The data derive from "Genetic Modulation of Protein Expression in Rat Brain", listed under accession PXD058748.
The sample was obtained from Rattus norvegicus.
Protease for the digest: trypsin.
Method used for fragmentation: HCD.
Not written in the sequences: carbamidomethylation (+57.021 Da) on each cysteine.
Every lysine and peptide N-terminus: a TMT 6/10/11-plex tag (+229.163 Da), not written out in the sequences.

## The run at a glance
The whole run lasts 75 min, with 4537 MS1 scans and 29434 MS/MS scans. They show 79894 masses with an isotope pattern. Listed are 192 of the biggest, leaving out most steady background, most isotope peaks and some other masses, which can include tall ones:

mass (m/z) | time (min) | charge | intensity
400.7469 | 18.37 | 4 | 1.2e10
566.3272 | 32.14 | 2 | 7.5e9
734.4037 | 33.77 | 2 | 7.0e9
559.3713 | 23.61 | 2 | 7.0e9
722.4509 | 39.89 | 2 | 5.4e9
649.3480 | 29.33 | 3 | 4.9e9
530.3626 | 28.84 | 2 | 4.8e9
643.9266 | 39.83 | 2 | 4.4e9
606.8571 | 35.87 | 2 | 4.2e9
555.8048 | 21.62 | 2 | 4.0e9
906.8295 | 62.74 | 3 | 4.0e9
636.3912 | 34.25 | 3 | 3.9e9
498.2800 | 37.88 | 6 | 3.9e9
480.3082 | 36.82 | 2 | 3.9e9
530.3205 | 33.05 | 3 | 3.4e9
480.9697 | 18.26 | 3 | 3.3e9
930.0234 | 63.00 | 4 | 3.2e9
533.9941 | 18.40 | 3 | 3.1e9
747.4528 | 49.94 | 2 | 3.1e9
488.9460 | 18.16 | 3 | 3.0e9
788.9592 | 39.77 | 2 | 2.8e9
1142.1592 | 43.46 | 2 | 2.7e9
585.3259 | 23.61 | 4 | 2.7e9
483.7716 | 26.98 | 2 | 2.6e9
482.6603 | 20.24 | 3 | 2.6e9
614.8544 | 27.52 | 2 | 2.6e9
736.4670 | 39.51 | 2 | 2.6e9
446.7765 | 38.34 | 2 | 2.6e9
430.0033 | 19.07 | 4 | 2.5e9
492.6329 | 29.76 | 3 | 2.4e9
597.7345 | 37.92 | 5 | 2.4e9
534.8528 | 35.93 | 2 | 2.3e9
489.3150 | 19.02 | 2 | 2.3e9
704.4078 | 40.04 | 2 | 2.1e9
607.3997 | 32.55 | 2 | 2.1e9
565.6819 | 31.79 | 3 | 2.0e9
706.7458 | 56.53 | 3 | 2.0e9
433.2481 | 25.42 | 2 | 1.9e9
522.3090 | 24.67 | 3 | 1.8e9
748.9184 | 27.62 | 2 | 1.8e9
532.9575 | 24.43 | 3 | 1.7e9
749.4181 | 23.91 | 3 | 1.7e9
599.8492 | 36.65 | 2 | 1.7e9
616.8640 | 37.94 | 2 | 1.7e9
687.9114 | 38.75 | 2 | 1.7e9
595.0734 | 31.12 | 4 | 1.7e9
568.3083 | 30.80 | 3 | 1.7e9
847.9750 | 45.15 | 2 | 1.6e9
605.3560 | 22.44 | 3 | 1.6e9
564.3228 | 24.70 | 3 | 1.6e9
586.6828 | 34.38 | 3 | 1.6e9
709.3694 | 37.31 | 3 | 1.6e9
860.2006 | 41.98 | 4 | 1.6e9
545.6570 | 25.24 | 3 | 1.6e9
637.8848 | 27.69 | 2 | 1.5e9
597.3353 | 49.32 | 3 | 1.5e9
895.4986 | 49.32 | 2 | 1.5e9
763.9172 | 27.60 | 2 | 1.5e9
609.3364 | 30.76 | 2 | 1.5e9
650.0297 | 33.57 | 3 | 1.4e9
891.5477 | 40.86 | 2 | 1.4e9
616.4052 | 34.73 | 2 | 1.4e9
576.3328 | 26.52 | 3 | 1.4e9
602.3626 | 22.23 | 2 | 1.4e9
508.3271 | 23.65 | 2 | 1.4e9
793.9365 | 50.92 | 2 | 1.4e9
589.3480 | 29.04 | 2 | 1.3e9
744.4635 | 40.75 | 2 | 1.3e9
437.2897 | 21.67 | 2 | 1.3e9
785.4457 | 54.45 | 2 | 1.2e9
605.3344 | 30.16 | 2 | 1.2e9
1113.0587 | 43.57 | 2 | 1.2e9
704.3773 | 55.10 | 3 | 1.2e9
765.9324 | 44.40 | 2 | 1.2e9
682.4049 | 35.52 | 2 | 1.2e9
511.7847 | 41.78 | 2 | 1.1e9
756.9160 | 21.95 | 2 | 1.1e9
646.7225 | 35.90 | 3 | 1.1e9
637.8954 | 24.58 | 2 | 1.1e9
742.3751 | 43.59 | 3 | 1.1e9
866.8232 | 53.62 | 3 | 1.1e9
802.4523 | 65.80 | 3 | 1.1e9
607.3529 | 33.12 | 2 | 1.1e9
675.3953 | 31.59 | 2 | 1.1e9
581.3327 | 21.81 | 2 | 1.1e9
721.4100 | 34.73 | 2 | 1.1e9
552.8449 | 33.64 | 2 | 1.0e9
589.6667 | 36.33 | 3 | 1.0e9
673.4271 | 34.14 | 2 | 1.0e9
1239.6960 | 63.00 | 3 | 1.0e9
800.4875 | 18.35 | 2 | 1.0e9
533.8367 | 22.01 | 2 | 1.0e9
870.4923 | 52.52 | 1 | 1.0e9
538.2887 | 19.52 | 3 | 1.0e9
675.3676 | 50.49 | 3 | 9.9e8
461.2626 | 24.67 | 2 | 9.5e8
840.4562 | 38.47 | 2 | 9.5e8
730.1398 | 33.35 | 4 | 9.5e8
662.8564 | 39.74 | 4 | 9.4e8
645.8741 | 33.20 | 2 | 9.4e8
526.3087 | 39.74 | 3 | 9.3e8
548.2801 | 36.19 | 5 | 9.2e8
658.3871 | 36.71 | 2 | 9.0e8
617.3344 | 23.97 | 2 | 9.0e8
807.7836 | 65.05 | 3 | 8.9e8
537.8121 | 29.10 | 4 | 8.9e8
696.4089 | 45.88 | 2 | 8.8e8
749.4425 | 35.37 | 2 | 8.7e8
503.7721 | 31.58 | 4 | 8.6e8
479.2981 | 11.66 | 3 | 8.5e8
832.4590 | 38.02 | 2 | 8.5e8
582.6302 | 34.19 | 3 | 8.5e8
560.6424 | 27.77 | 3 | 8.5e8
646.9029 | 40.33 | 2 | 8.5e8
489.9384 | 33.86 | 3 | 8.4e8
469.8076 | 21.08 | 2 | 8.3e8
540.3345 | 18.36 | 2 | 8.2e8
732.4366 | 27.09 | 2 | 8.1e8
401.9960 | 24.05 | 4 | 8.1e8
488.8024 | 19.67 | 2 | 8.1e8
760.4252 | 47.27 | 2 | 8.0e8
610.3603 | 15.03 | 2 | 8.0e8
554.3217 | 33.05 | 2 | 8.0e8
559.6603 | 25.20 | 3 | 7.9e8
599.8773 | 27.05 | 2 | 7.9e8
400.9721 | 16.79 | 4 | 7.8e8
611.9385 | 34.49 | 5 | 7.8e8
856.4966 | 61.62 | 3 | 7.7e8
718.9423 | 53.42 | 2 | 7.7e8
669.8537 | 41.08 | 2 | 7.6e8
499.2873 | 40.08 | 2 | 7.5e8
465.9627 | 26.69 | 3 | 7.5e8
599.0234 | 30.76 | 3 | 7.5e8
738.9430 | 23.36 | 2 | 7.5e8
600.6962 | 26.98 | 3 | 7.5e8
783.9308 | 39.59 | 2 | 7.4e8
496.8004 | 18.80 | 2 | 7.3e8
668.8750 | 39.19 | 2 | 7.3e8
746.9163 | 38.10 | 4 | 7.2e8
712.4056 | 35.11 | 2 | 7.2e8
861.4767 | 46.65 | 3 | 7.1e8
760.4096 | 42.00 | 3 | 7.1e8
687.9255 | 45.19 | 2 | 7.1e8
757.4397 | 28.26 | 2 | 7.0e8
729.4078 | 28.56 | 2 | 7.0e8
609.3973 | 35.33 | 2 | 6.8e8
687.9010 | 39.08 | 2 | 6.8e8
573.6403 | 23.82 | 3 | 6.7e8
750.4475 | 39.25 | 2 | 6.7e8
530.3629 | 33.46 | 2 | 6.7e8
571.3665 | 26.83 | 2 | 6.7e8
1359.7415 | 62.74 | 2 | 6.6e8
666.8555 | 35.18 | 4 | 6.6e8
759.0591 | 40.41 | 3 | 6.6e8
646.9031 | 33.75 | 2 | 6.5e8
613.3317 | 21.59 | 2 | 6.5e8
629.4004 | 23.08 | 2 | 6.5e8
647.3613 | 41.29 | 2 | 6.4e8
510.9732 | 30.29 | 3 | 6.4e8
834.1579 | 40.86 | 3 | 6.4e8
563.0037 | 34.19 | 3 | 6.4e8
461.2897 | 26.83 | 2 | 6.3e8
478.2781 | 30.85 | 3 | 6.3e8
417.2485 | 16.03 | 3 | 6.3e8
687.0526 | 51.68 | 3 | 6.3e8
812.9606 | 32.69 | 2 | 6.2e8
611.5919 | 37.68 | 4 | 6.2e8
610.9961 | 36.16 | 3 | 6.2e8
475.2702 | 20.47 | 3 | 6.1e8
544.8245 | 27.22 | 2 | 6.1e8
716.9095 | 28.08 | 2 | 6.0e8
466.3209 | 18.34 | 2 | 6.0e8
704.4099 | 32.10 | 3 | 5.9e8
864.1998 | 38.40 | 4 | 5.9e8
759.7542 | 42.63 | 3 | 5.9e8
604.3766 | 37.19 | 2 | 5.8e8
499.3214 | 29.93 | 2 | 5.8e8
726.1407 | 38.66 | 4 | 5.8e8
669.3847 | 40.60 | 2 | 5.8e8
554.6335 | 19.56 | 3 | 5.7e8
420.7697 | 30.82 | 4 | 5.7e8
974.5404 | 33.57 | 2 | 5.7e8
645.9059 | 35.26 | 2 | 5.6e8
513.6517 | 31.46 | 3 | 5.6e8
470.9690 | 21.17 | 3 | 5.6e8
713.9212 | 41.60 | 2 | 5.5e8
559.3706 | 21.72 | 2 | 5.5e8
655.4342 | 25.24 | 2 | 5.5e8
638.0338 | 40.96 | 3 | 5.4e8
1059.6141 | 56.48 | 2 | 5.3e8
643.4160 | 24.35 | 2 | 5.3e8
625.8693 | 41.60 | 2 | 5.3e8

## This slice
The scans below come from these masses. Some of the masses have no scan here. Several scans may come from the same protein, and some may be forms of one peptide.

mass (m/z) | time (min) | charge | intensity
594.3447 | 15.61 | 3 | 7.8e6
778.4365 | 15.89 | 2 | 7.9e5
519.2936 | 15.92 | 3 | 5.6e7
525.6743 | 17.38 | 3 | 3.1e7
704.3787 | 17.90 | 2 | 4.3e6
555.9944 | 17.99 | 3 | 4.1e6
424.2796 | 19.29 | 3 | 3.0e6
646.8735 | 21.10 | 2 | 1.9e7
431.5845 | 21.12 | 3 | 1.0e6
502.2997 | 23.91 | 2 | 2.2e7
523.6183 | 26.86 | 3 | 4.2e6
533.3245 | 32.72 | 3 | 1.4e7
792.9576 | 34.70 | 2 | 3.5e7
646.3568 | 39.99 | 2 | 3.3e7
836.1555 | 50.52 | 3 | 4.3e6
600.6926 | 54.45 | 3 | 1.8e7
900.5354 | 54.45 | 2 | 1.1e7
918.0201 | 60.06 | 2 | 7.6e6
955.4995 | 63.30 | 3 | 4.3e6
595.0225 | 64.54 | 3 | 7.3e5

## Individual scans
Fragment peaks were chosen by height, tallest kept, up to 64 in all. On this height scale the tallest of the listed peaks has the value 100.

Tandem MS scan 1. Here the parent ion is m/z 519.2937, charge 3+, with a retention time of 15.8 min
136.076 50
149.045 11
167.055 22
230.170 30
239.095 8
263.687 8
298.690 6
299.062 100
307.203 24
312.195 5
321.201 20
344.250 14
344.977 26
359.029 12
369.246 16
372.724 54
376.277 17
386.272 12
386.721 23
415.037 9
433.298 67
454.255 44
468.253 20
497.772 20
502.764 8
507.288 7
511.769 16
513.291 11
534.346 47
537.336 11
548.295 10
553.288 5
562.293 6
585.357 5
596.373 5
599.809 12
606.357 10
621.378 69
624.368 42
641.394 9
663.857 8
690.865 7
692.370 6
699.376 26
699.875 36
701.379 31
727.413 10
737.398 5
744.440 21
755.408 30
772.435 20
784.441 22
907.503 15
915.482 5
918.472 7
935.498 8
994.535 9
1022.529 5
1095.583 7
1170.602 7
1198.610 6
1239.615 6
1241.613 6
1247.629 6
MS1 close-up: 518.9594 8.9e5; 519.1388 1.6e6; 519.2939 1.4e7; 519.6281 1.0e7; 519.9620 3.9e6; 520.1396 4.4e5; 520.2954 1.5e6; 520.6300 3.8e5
Possible sequences: {"RPASMYSTGK": "99%"}
From: Tripartite motif-containing protein 2 (Trim2, D3ZQG6)
Fragment assignments: {"136.076": "immonium Y", "230.170": "tag ion", "312.195": "b4-H2O(2+)", "321.201": "b4(2+)", "376.277": "y1", "386.272": "b1", "386.721": "b5(2+)", "433.298": "y2", "468.253": "b6(2+)", "502.764": "b7-H2O(2+)", "511.769": "b7(2+)", "513.291": "parent-H2O(3+)", "534.346": "y3", "537.336": "b3-NH3", "553.288": "b8-H2O(2+)", "562.293": "b8(2+)", "621.378": "y4", "624.368": "b4-NH3", "641.394": "b4", "744.440": "a5", "755.408": "b5-NH3", "772.435": "b5", "784.441": "y5", "907.503": "a6", "915.482": "y6", "918.472": "b6-NH3", "935.498": "b6", "994.535": "a7", "1022.529": "b7", "1170.602": "y9"}

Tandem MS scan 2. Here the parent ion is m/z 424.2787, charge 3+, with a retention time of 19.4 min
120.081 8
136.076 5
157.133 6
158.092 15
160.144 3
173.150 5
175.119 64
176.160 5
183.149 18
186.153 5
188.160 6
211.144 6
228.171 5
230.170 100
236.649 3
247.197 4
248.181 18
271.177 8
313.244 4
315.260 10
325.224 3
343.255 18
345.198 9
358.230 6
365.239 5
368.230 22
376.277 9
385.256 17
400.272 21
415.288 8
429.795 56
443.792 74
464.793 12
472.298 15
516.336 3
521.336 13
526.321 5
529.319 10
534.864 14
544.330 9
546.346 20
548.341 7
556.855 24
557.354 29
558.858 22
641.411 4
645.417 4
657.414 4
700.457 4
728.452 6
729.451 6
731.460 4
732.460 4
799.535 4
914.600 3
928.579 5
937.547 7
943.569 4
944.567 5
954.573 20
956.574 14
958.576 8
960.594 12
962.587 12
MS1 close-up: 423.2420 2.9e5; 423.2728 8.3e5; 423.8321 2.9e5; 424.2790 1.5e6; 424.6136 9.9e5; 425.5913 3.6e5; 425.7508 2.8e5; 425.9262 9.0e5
Possible sequences: {"LEGKPLR": "95%"}
From: Mitochondrial uncoupling protein 4 (Slc25a27, Q9EPH5)
Fragment assignments: {"158.092": "y1-NH3", "175.119": "y1", "230.170": "tag ion", "271.177": "y2-NH3", "315.260": "a1", "343.255": "b1", "368.230": "y3-NH3", "385.256": "y3", "400.272": "y5(2+)", "443.792": "b4(2+)", "464.793": "y6(2+)", "472.298": "b2", "526.321": "internal EGK-H2O", "529.319": "b3", "544.330": "internal EGK", "799.535": "y5", "928.579": "y6"}

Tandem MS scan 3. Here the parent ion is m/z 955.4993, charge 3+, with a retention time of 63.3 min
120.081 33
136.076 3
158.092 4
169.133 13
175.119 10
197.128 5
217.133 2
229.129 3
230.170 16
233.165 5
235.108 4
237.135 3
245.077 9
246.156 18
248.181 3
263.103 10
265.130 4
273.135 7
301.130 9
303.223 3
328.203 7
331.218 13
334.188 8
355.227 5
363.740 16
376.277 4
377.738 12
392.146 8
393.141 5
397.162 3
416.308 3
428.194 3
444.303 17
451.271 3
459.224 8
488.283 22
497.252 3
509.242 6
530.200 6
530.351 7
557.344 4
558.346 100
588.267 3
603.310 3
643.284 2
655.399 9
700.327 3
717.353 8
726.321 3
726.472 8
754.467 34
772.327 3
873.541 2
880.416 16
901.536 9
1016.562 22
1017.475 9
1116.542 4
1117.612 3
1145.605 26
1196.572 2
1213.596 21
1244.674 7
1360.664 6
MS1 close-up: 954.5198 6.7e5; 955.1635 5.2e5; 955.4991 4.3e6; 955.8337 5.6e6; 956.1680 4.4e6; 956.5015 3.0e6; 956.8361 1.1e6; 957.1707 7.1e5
Possible sequences: {"TLNPVFDEVFLFPVHYNDLEAR": "99%"}
From: Synaptotagmin-9 (Syt9, Q925C0)
Fragment assignments: {"120.081": "immonium F", "136.076": "immonium Y", "158.092": "y1-NH3", "169.133": "internal PV-CO", "175.119": "y1", "197.128": "internal PV", "229.129": "y2-NH3", "230.170": "tag ion", "235.108": "internal FD-CO", "237.135": "internal VH", "245.077": "internal DE", "246.156": "y2", "263.103": "internal FD", "273.135": "internal HY-CO", "301.130": "internal HY", "303.223": "a1", "331.218": "b1", "334.188": "internal PVH", "392.146": "internal FDE", "393.141": "internal YND", "416.308": "a2", "444.303": "b2", "459.224": "internal PVFD", "488.283": "y4", "497.252": "internal PVHY", "509.242": "y8(2+)", "530.200": "internal HYND", "530.351": "a3", "558.346": "b3", "588.267": "internal PVFDE", "603.310": "y5", "655.399": "b4", "700.327": "y6-NH3", "717.353": "y6", "726.321": "internal PVHYND", "726.472": "a5", "754.467": "b5", "873.541": "a6", "880.416": "y7", "901.536": "b6", "1016.562": "b7", "1017.475": "y8", "1116.542": "y9", "1117.612": "a8", "1145.605": "b8", "1196.572": "y10-NH3", "1213.596": "y10", "1244.674": "b9", "1360.664": "y11"}

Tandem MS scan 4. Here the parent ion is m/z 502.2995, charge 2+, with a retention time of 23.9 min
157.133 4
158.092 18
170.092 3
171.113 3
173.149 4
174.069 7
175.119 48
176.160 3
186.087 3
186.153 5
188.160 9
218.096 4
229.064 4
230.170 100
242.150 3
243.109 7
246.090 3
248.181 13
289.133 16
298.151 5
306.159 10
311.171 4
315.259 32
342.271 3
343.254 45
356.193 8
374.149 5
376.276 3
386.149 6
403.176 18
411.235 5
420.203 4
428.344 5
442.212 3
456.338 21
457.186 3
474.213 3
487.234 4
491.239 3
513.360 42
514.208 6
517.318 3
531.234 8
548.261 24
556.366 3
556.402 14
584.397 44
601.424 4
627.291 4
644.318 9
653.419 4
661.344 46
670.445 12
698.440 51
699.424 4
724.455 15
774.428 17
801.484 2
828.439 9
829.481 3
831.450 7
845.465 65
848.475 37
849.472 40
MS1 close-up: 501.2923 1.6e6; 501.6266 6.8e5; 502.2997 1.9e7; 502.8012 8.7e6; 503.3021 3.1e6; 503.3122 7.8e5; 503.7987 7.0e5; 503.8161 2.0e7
Possible sequences: {"IIGANMR": "99%"}
From: Unconventional myosin-Va (Myo5a, Q9QYF3) (or a close relative)
Fragment assignments: {"158.092": "y1-NH3", "171.113": "internal IG", "175.119": "y1", "186.087": "internal AN", "218.096": "internal NM-CO", "230.170": "tag ion", "242.150": "internal IGA", "243.109": "internal GAN", "246.090": "internal NM", "289.133": "y2-NH3", "306.159": "y2", "315.259": "a1", "343.254": "b1", "356.193": "internal IGAN", "374.149": "internal GANM", "403.176": "y3-NH3", "420.203": "y3", "428.344": "a2", "456.338": "b2", "474.213": "y4-NH3", "491.239": "y4", "513.360": "b3", "531.234": "y5-NH3", "548.261": "y5", "556.402": "a4", "584.397": "b4", "644.318": "y6-NH3", "661.344": "y6", "670.445": "a5", "698.440": "b5", "801.484": "a6", "829.481": "b6"}

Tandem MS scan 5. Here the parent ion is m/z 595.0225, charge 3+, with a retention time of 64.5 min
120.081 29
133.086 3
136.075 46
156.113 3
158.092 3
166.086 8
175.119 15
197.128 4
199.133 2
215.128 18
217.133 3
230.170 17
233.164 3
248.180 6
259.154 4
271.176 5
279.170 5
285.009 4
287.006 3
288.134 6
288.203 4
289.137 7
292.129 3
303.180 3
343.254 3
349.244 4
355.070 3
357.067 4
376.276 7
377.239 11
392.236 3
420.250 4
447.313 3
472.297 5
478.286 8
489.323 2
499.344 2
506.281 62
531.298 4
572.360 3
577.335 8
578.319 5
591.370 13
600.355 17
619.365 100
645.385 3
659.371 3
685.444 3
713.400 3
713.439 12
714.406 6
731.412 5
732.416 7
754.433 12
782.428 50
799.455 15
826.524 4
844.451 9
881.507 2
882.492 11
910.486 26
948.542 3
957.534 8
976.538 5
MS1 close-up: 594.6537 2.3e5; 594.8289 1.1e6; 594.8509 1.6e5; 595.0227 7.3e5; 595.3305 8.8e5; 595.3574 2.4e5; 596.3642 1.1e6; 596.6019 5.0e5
Possible sequences: {"LEQLILGQLEELR": "90%"}
From: Kinesin-like protein (Kifc2, A0A0G2K857)
Fragment assignments: {"158.092": "y1-NH3", "175.119": "y1", "230.170": "tag ion", "271.176": "y2-NH3", "288.203": "y2", "343.254": "b1", "472.297": "b2", "572.360": "a3", "600.355": "b3", "659.371": "y5", "685.444": "a4", "713.439": "b4", "826.524": "b5", "844.451": "y7", "957.534": "y8"}

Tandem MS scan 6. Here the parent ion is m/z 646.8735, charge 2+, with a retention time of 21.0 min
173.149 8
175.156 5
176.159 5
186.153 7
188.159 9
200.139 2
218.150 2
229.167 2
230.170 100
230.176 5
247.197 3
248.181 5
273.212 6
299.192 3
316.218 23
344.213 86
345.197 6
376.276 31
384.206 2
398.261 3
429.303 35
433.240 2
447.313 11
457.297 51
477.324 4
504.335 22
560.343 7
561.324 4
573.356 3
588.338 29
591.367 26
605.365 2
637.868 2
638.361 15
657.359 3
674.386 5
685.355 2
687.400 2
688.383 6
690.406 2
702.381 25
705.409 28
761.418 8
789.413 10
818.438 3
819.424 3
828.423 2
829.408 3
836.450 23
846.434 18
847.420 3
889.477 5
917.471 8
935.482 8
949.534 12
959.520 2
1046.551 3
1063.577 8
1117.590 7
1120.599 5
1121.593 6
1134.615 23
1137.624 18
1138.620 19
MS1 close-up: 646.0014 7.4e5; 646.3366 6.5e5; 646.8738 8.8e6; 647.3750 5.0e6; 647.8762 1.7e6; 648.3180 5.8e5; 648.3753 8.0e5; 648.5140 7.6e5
Possible sequences: {"NLMNSGAK": "99%"}
From: Unconventional myosin-Va (Myo5a, Q9QYF3)
Fragment assignments: {"230.170": "tag ion", "316.218": "a1", "344.213": "b1", "376.276": "y1", "429.303": "a2", "447.313": "y2", "457.297": "b2", "504.335": "y3", "560.343": "a3", "573.356": "y4-H2O", "588.338": "b3", "591.367": "y4", "637.868": "parent-H2O(2+)", "638.361": "parent-NH3(2+)", "674.386": "a4", "685.355": "b4-NH3", "687.400": "y5-H2O", "688.383": "y5-NH3", "702.381": "b4", "705.409": "y5", "761.418": "a5", "789.413": "b5", "818.438": "y6-H2O", "819.424": "y6-NH3", "828.423": "b6-H2O", "829.408": "b6-NH3", "836.450": "y6", "846.434": "b6", "889.477": "a7", "917.471": "b7", "949.534": "y7"}

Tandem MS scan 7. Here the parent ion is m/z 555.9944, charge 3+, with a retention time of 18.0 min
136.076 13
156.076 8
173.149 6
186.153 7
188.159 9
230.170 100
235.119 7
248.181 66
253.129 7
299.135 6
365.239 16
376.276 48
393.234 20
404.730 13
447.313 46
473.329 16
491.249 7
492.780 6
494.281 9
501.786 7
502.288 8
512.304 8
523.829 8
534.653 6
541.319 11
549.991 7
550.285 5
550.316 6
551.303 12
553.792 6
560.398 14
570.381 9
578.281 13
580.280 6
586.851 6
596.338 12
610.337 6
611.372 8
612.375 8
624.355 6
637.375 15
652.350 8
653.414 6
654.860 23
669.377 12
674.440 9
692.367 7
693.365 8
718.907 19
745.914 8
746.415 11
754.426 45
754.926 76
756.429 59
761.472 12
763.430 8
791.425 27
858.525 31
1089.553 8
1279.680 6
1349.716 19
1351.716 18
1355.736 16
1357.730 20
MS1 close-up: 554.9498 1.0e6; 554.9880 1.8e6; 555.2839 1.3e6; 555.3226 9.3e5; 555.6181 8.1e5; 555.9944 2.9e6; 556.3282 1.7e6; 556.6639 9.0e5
Possible sequences: {"YTGTRPSNLAK": "99%"}
From: UDP-glucuronosyltransferase 1A7 (Ugt1a7, Q64633) (or a close relative)
Fragment assignments: {"136.076": "immonium Y", "230.170": "tag ion", "299.135": "internal PSN", "365.239": "a1", "376.276": "y1", "393.234": "b1", "404.730": "b5(2+)", "447.313": "y2", "494.281": "b2", "549.991": "parent-H2O(3+)", "550.316": "parent-NH3(3+)", "551.303": "b3", "553.792": "b8(2+)", "560.398": "y3", "586.851": "y9(2+)", "610.337": "b9(2+)", "624.355": "a4", "637.375": "y10(2+)", "652.350": "b4", "674.440": "y4", "761.472": "y5", "791.425": "b5-NH3", "858.525": "y6", "1089.553": "b8-NH3"}

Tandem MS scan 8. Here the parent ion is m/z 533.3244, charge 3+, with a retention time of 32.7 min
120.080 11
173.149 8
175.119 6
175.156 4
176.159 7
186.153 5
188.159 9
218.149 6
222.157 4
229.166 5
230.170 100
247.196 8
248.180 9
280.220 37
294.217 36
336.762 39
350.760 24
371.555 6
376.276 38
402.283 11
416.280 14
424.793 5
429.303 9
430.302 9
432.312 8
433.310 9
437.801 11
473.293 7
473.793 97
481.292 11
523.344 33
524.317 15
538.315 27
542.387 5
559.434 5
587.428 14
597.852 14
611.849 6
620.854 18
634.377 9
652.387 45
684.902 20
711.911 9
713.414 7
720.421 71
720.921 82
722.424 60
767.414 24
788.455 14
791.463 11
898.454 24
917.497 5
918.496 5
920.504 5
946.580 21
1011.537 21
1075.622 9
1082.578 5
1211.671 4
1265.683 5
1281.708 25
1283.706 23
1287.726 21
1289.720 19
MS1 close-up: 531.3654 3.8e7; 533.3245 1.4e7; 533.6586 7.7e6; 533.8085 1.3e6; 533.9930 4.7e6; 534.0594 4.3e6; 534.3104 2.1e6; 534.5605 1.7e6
Possible sequences: {"KIMDEFK": "99%"}
From: Vigilin (Hdlbp, A6JR04)
Fragment assignments: {"120.080": "immonium F", "230.170": "tag ion", "294.217": "b1(2+)", "350.760": "b2(2+)", "376.276": "y1", "416.280": "b3(2+)", "473.793": "b4(2+)", "523.344": "y2", "538.315": "b5(2+)", "559.434": "a1", "587.428": "b1", "611.849": "b6(2+)", "634.377": "y3-H2O", "652.387": "y3", "767.414": "y4", "898.454": "y5", "946.580": "b4", "1011.537": "y6", "1075.622": "b5"}

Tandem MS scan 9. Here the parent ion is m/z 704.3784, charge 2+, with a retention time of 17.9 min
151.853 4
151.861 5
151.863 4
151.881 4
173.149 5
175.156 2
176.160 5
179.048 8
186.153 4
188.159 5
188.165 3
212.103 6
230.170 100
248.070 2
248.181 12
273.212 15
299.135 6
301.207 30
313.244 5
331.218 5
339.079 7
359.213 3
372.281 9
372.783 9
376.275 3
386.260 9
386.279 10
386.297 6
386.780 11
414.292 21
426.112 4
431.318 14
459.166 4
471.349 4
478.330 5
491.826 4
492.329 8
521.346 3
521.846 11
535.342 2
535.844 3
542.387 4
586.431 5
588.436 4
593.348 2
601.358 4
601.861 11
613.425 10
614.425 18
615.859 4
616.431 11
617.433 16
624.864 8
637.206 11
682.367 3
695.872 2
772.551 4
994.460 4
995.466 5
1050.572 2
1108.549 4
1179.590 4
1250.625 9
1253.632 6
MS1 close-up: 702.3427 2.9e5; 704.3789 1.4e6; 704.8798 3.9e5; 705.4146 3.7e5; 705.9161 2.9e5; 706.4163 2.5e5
Possible sequences: {"ALKPNSCC": "98%"}
From: Uroporphyrinogen III synthase (Uros, Q5XIF2)
Fragment assignments: {"179.048": "y1", "230.170": "tag ion", "273.212": "a1", "299.135": "internal PNS", "301.207": "b1", "339.079": "y2", "386.297": "a2", "414.292": "b2", "426.112": "y3", "459.166": "internal PNSC", "491.826": "b5(2+)", "535.342": "b6(2+)", "637.206": "y5", "994.460": "y6"}

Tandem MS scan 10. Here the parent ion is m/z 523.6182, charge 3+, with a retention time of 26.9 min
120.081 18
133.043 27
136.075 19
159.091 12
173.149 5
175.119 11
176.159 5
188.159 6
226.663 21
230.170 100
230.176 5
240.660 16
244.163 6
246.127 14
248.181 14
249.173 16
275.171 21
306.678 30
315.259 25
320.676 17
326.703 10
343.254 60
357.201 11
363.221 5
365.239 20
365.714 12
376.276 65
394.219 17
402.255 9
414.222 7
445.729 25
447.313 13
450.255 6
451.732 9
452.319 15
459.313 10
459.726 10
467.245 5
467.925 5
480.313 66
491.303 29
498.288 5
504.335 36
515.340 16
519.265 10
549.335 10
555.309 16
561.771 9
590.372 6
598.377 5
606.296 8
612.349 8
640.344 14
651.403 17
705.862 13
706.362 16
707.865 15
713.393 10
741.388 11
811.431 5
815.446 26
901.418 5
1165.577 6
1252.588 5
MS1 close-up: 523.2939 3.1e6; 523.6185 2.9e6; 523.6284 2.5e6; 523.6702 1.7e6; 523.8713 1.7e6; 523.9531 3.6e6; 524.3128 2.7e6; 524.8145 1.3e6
Possible sequences: {"REGWCFGAK": "99%"}
From: Proline dehydrogenase (Prodh, F1MAR6)
Fragment assignments: {"120.081": "immonium F", "133.043": "immonium C(cam)", "159.091": "immonium W", "230.170": "tag ion", "376.276": "y1", "447.313": "y2", "459.726": "b5(2+)", "498.288": "b2-NH3", "504.335": "y3", "555.309": "b3-NH3", "561.771": "b7(2+)", "651.403": "y4", "741.388": "b4-NH3", "811.431": "y5", "901.418": "b5-NH3", "1165.577": "y8-H2O"}

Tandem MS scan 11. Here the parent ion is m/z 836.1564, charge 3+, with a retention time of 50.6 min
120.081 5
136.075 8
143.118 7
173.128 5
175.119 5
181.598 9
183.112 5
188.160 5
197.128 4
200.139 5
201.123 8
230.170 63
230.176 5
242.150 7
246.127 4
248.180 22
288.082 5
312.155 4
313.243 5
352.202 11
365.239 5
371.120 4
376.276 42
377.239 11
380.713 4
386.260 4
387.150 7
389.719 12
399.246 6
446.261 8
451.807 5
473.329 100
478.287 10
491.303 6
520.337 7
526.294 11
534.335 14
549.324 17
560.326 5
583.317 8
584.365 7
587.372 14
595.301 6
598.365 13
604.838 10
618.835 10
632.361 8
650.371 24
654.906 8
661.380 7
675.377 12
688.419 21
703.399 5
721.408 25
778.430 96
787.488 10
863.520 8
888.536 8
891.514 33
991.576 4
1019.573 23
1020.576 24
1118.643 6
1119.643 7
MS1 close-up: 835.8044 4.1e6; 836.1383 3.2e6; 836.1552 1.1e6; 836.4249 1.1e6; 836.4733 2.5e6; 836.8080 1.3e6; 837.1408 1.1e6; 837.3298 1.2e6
Possible sequences: {"GEYKDNALLAQLIQDK": "90%"}
From: Syntaxin-binding protein 1 (Stxbp1, P61765)
Fragment assignments: {"136.075": "immonium Y", "230.170": "tag ion", "376.276": "y1", "491.303": "y2", "526.294": "b5(2+)", "583.317": "b6(2+)", "618.835": "b7(2+)", "675.377": "b8(2+)"}
Apparently also in the isolation window: FTATAGIQVVGDDLTVTNPK (3+), giving y2 473.329, b2 478.287, b3 549.324, y3 587.372, b4 650.371, y4 688.419, b5 721.408, b6 778.430, y5 787.488, y6 888.536, b7 891.514, b8 1019.573, b9 1118.643

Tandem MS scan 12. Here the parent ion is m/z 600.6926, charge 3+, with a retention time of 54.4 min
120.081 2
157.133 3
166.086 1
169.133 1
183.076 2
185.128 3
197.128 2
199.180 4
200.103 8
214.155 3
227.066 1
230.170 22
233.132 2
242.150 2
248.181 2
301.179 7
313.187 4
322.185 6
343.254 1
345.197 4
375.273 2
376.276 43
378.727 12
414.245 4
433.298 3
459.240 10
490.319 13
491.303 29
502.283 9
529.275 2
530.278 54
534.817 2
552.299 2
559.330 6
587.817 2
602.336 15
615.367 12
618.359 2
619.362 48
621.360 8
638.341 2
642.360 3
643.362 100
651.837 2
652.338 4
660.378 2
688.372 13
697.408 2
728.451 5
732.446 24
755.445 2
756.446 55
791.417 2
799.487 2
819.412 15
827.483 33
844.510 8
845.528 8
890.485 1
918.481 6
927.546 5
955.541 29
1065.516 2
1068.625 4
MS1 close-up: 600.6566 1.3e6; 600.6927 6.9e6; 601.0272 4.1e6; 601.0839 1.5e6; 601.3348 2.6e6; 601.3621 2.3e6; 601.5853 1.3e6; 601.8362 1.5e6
Possible sequences: {"DNALLAQLIQDK": "99%"}
From: Syntaxin-binding protein 1 (Stxbp1, P61765)
Fragment assignments: {"157.133": "internal AL-CO", "185.128": "internal AL", "200.103": "internal AQ", "214.155": "internal QL-CO", "230.170": "tag ion", "242.150": "internal QL", "301.179": "y3-H2O(2+)", "313.187": "internal LAQ", "345.197": "b1", "376.276": "y1", "459.240": "b2", "491.303": "y2", "502.283": "a3", "530.278": "b3", "602.336": "y3-NH3", "615.367": "a4", "619.362": "y3", "643.362": "b4", "728.451": "a5", "732.446": "y4", "756.446": "b5", "799.487": "a6", "827.483": "b6", "845.528": "y5", "927.546": "a7", "955.541": "b7", "1068.625": "b8"}

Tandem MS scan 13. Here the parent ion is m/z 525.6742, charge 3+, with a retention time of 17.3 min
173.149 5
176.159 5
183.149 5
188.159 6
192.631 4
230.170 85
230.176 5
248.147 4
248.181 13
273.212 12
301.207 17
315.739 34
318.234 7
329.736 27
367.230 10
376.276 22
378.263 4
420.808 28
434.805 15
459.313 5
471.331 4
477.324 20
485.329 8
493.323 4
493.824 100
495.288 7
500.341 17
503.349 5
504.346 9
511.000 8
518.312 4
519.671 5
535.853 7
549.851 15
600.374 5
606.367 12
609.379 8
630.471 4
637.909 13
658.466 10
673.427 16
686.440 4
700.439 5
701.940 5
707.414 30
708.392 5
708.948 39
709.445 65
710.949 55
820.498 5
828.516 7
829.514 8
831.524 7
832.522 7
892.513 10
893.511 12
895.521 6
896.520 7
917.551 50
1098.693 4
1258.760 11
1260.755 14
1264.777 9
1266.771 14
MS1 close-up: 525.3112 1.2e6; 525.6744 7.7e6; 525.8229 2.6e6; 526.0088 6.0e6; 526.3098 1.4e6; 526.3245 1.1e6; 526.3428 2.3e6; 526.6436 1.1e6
Possible sequences: {"AKPITETK": "99%"}
From: Microtubule-associated protein (Map4, A0A8I5ZRQ1)
Fragment assignments: {"230.170": "tag ion", "273.212": "a1", "301.207": "b1", "329.736": "b2(2+)", "376.276": "y1", "378.263": "b3(2+)", "434.805": "b4(2+)", "459.313": "y2-H2O", "477.324": "y2", "485.329": "b5(2+)", "519.671": "parent-H2O(3+)", "549.851": "b6(2+)", "600.374": "b7(2+)", "606.367": "y3", "630.471": "a2", "637.909": "y7(2+)", "658.466": "b2", "707.414": "y4", "820.498": "y5", "917.551": "y6", "1098.693": "b6"}

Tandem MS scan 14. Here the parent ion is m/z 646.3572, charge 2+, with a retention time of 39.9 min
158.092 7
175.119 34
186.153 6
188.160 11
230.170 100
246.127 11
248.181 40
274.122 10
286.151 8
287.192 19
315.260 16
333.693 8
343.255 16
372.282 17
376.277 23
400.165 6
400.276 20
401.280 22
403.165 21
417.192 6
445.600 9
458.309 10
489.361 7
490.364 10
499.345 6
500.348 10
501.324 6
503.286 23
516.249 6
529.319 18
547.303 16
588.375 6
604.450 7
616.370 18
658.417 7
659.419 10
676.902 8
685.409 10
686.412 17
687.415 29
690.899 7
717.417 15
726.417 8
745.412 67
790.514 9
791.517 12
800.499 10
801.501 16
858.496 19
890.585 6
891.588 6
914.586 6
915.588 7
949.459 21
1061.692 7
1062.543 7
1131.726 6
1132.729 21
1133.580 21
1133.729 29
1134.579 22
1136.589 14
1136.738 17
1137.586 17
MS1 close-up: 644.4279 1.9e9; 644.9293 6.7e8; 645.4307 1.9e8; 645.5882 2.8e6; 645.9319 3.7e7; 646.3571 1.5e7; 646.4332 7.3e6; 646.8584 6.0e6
Possible sequences: {"ICLEIMQR": "99%"}
From: Vigilin (Hdlbp, A6JR04)
Fragment assignments: {"158.092": "y1-NH3", "175.119": "y1", "230.170": "tag ion", "286.151": "y2-NH3", "315.260": "a1", "343.255": "b1", "403.165": "internal CLE", "417.192": "y3-NH3", "503.286": "b2", "516.249": "internal CLEI", "547.303": "y4", "588.375": "a3", "616.370": "b3", "717.417": "a4", "745.412": "b4", "858.496": "b5", "949.459": "y7"}

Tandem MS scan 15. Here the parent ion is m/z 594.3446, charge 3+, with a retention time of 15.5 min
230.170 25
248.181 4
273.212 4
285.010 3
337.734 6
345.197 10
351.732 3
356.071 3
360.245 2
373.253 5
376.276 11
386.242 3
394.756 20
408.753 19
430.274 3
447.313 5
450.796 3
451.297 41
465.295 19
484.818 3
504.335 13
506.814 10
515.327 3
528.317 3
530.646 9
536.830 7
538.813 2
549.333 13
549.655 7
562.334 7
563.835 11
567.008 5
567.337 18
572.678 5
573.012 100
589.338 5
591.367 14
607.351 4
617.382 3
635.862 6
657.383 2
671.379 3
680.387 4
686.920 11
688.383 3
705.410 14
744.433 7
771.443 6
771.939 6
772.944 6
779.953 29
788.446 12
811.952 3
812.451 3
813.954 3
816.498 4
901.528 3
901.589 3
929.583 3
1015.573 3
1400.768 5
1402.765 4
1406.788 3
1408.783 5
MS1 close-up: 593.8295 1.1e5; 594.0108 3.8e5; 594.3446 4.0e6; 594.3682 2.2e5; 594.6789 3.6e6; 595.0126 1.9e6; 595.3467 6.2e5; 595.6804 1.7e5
Against scan 6, the neutral mass is about 488.28 Da heavier. The peaks in common include that scan's y1, y2, y3, y4 and y5.
Possible sequences: {"DKNLM(ox)NSGAK": "99%"}
From: Unconventional myosin-Va (Myo5a, Q9QYF3)
Fragment assignments: {"230.170": "tag ion", "345.197": "b1", "351.732": "b2(2+)", "376.276": "y1", "408.753": "b3(2+)", "447.313": "y2", "465.295": "b4(2+)", "504.335": "y3", "538.813": "b5(2+)", "573.012": "parent-CH4SO(3+)", "591.367": "y4", "688.383": "y5-NH3", "705.410": "y5", "788.446": "y6-CH4SO", "816.498": "b3", "901.528": "y7-CH4SO", "901.589": "a4", "929.583": "b4", "1015.573": "y8-CH4SO"}

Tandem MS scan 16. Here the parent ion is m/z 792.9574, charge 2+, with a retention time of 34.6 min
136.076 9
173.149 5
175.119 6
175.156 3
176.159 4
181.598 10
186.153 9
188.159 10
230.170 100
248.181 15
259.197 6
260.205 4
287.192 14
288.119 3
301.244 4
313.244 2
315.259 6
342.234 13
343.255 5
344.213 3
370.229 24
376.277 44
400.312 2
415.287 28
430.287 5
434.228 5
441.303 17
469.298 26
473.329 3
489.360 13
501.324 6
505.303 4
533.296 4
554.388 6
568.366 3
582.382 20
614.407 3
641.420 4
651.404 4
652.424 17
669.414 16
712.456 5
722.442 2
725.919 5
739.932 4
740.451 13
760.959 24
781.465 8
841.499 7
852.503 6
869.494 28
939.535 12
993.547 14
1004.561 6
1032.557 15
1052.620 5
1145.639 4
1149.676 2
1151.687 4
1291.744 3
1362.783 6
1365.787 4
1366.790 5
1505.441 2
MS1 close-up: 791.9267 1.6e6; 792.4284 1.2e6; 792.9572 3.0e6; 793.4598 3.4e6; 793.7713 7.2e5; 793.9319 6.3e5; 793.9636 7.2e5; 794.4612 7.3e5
Possible sequences: {"GM(ox)VLSAEYIK": "99%"}
From: Diacylglycerol lipase-alpha (Dagla, Q5YLM1)
Fragment assignments: {"136.076": "immonium Y", "230.170": "tag ion", "259.197": "a1", "287.192": "b1", "288.119": "internal SAE", "370.229": "b2-CH4SO", "376.277": "y1", "434.228": "b2", "469.298": "b3-CH4SO", "489.360": "y2", "505.303": "a3", "533.296": "b3", "582.382": "b4-CH4SO", "652.424": "y3", "669.414": "b5-CH4SO", "740.451": "b6-CH4SO", "760.959": "parent-CH4SO(2+)", "781.465": "y4", "852.503": "y5", "869.494": "b7-CH4SO", "939.535": "y6", "1032.557": "b8-CH4SO", "1052.620": "y7", "1145.639": "b9-CH4SO", "1151.687": "y8"}

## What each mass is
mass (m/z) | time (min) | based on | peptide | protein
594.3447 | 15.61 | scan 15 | DKNLM(ox)NSGAK | Myo5a
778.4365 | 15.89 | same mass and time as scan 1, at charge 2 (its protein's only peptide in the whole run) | RPASMYSTGK | Trim2 (rests on one peptide)
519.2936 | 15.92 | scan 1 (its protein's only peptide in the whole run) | RPASMYSTGK | Trim2 (rests on one peptide)
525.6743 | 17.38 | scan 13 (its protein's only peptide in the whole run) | AKPITETK | Map4 (rests on one peptide)
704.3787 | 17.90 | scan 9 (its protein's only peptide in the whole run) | ALKPNSCC | Uros (rests on one peptide)
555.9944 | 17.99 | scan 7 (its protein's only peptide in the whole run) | YTGTRPSNLAK | Ugt1a7 (or a close relative) (rests on one peptide)
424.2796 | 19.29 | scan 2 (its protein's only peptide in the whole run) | LEGKPLR | Slc25a27 (rests on one peptide)
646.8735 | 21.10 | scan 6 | NLMNSGAK | Myo5a
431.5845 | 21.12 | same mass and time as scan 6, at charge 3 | NLMNSGAK | Myo5a
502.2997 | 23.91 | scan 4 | IIGANMR | Myo5a (or a close relative)
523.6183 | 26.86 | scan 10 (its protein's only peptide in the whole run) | REGWCFGAK | Prodh (rests on one peptide)
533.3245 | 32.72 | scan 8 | KIMDEFK | Hdlbp
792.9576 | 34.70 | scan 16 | GM(ox)VLSAEYIK | Dagla
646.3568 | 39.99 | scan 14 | ICLEIMQR | Hdlbp
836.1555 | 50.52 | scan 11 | GEYKDNALLAQLIQDK | Stxbp1
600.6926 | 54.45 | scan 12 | DNALLAQLIQDK | Stxbp1
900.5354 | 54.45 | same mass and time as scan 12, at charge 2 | DNALLAQLIQDK | Stxbp1
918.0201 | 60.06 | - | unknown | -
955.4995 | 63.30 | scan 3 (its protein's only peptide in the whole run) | TLNPVFDEVFLFPVHYNDLEAR | Syt9 (rests on one peptide)
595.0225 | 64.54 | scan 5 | LEQLILGQLEELR | Kifc2

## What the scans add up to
- Scans 4, 6 and 15: 3 peptides of Unconventional myosin-Va (Myo5a, Q9QYF3). These scans cover residues 234-240 and 1705-1714 of its 1828 residues. 1 of the peptides could also come from a close relative.
- Scans 8 and 14: 2 peptides of Vigilin (Hdlbp, A6JR04). These scans cover residues 103-110 and 1165-1171 of its 1281 residues.
- Scans 11 and 12: 2 peptides of Syntaxin-binding protein 1 (Stxbp1, P61765). These scans cover residues 193-208 of its 594 residues.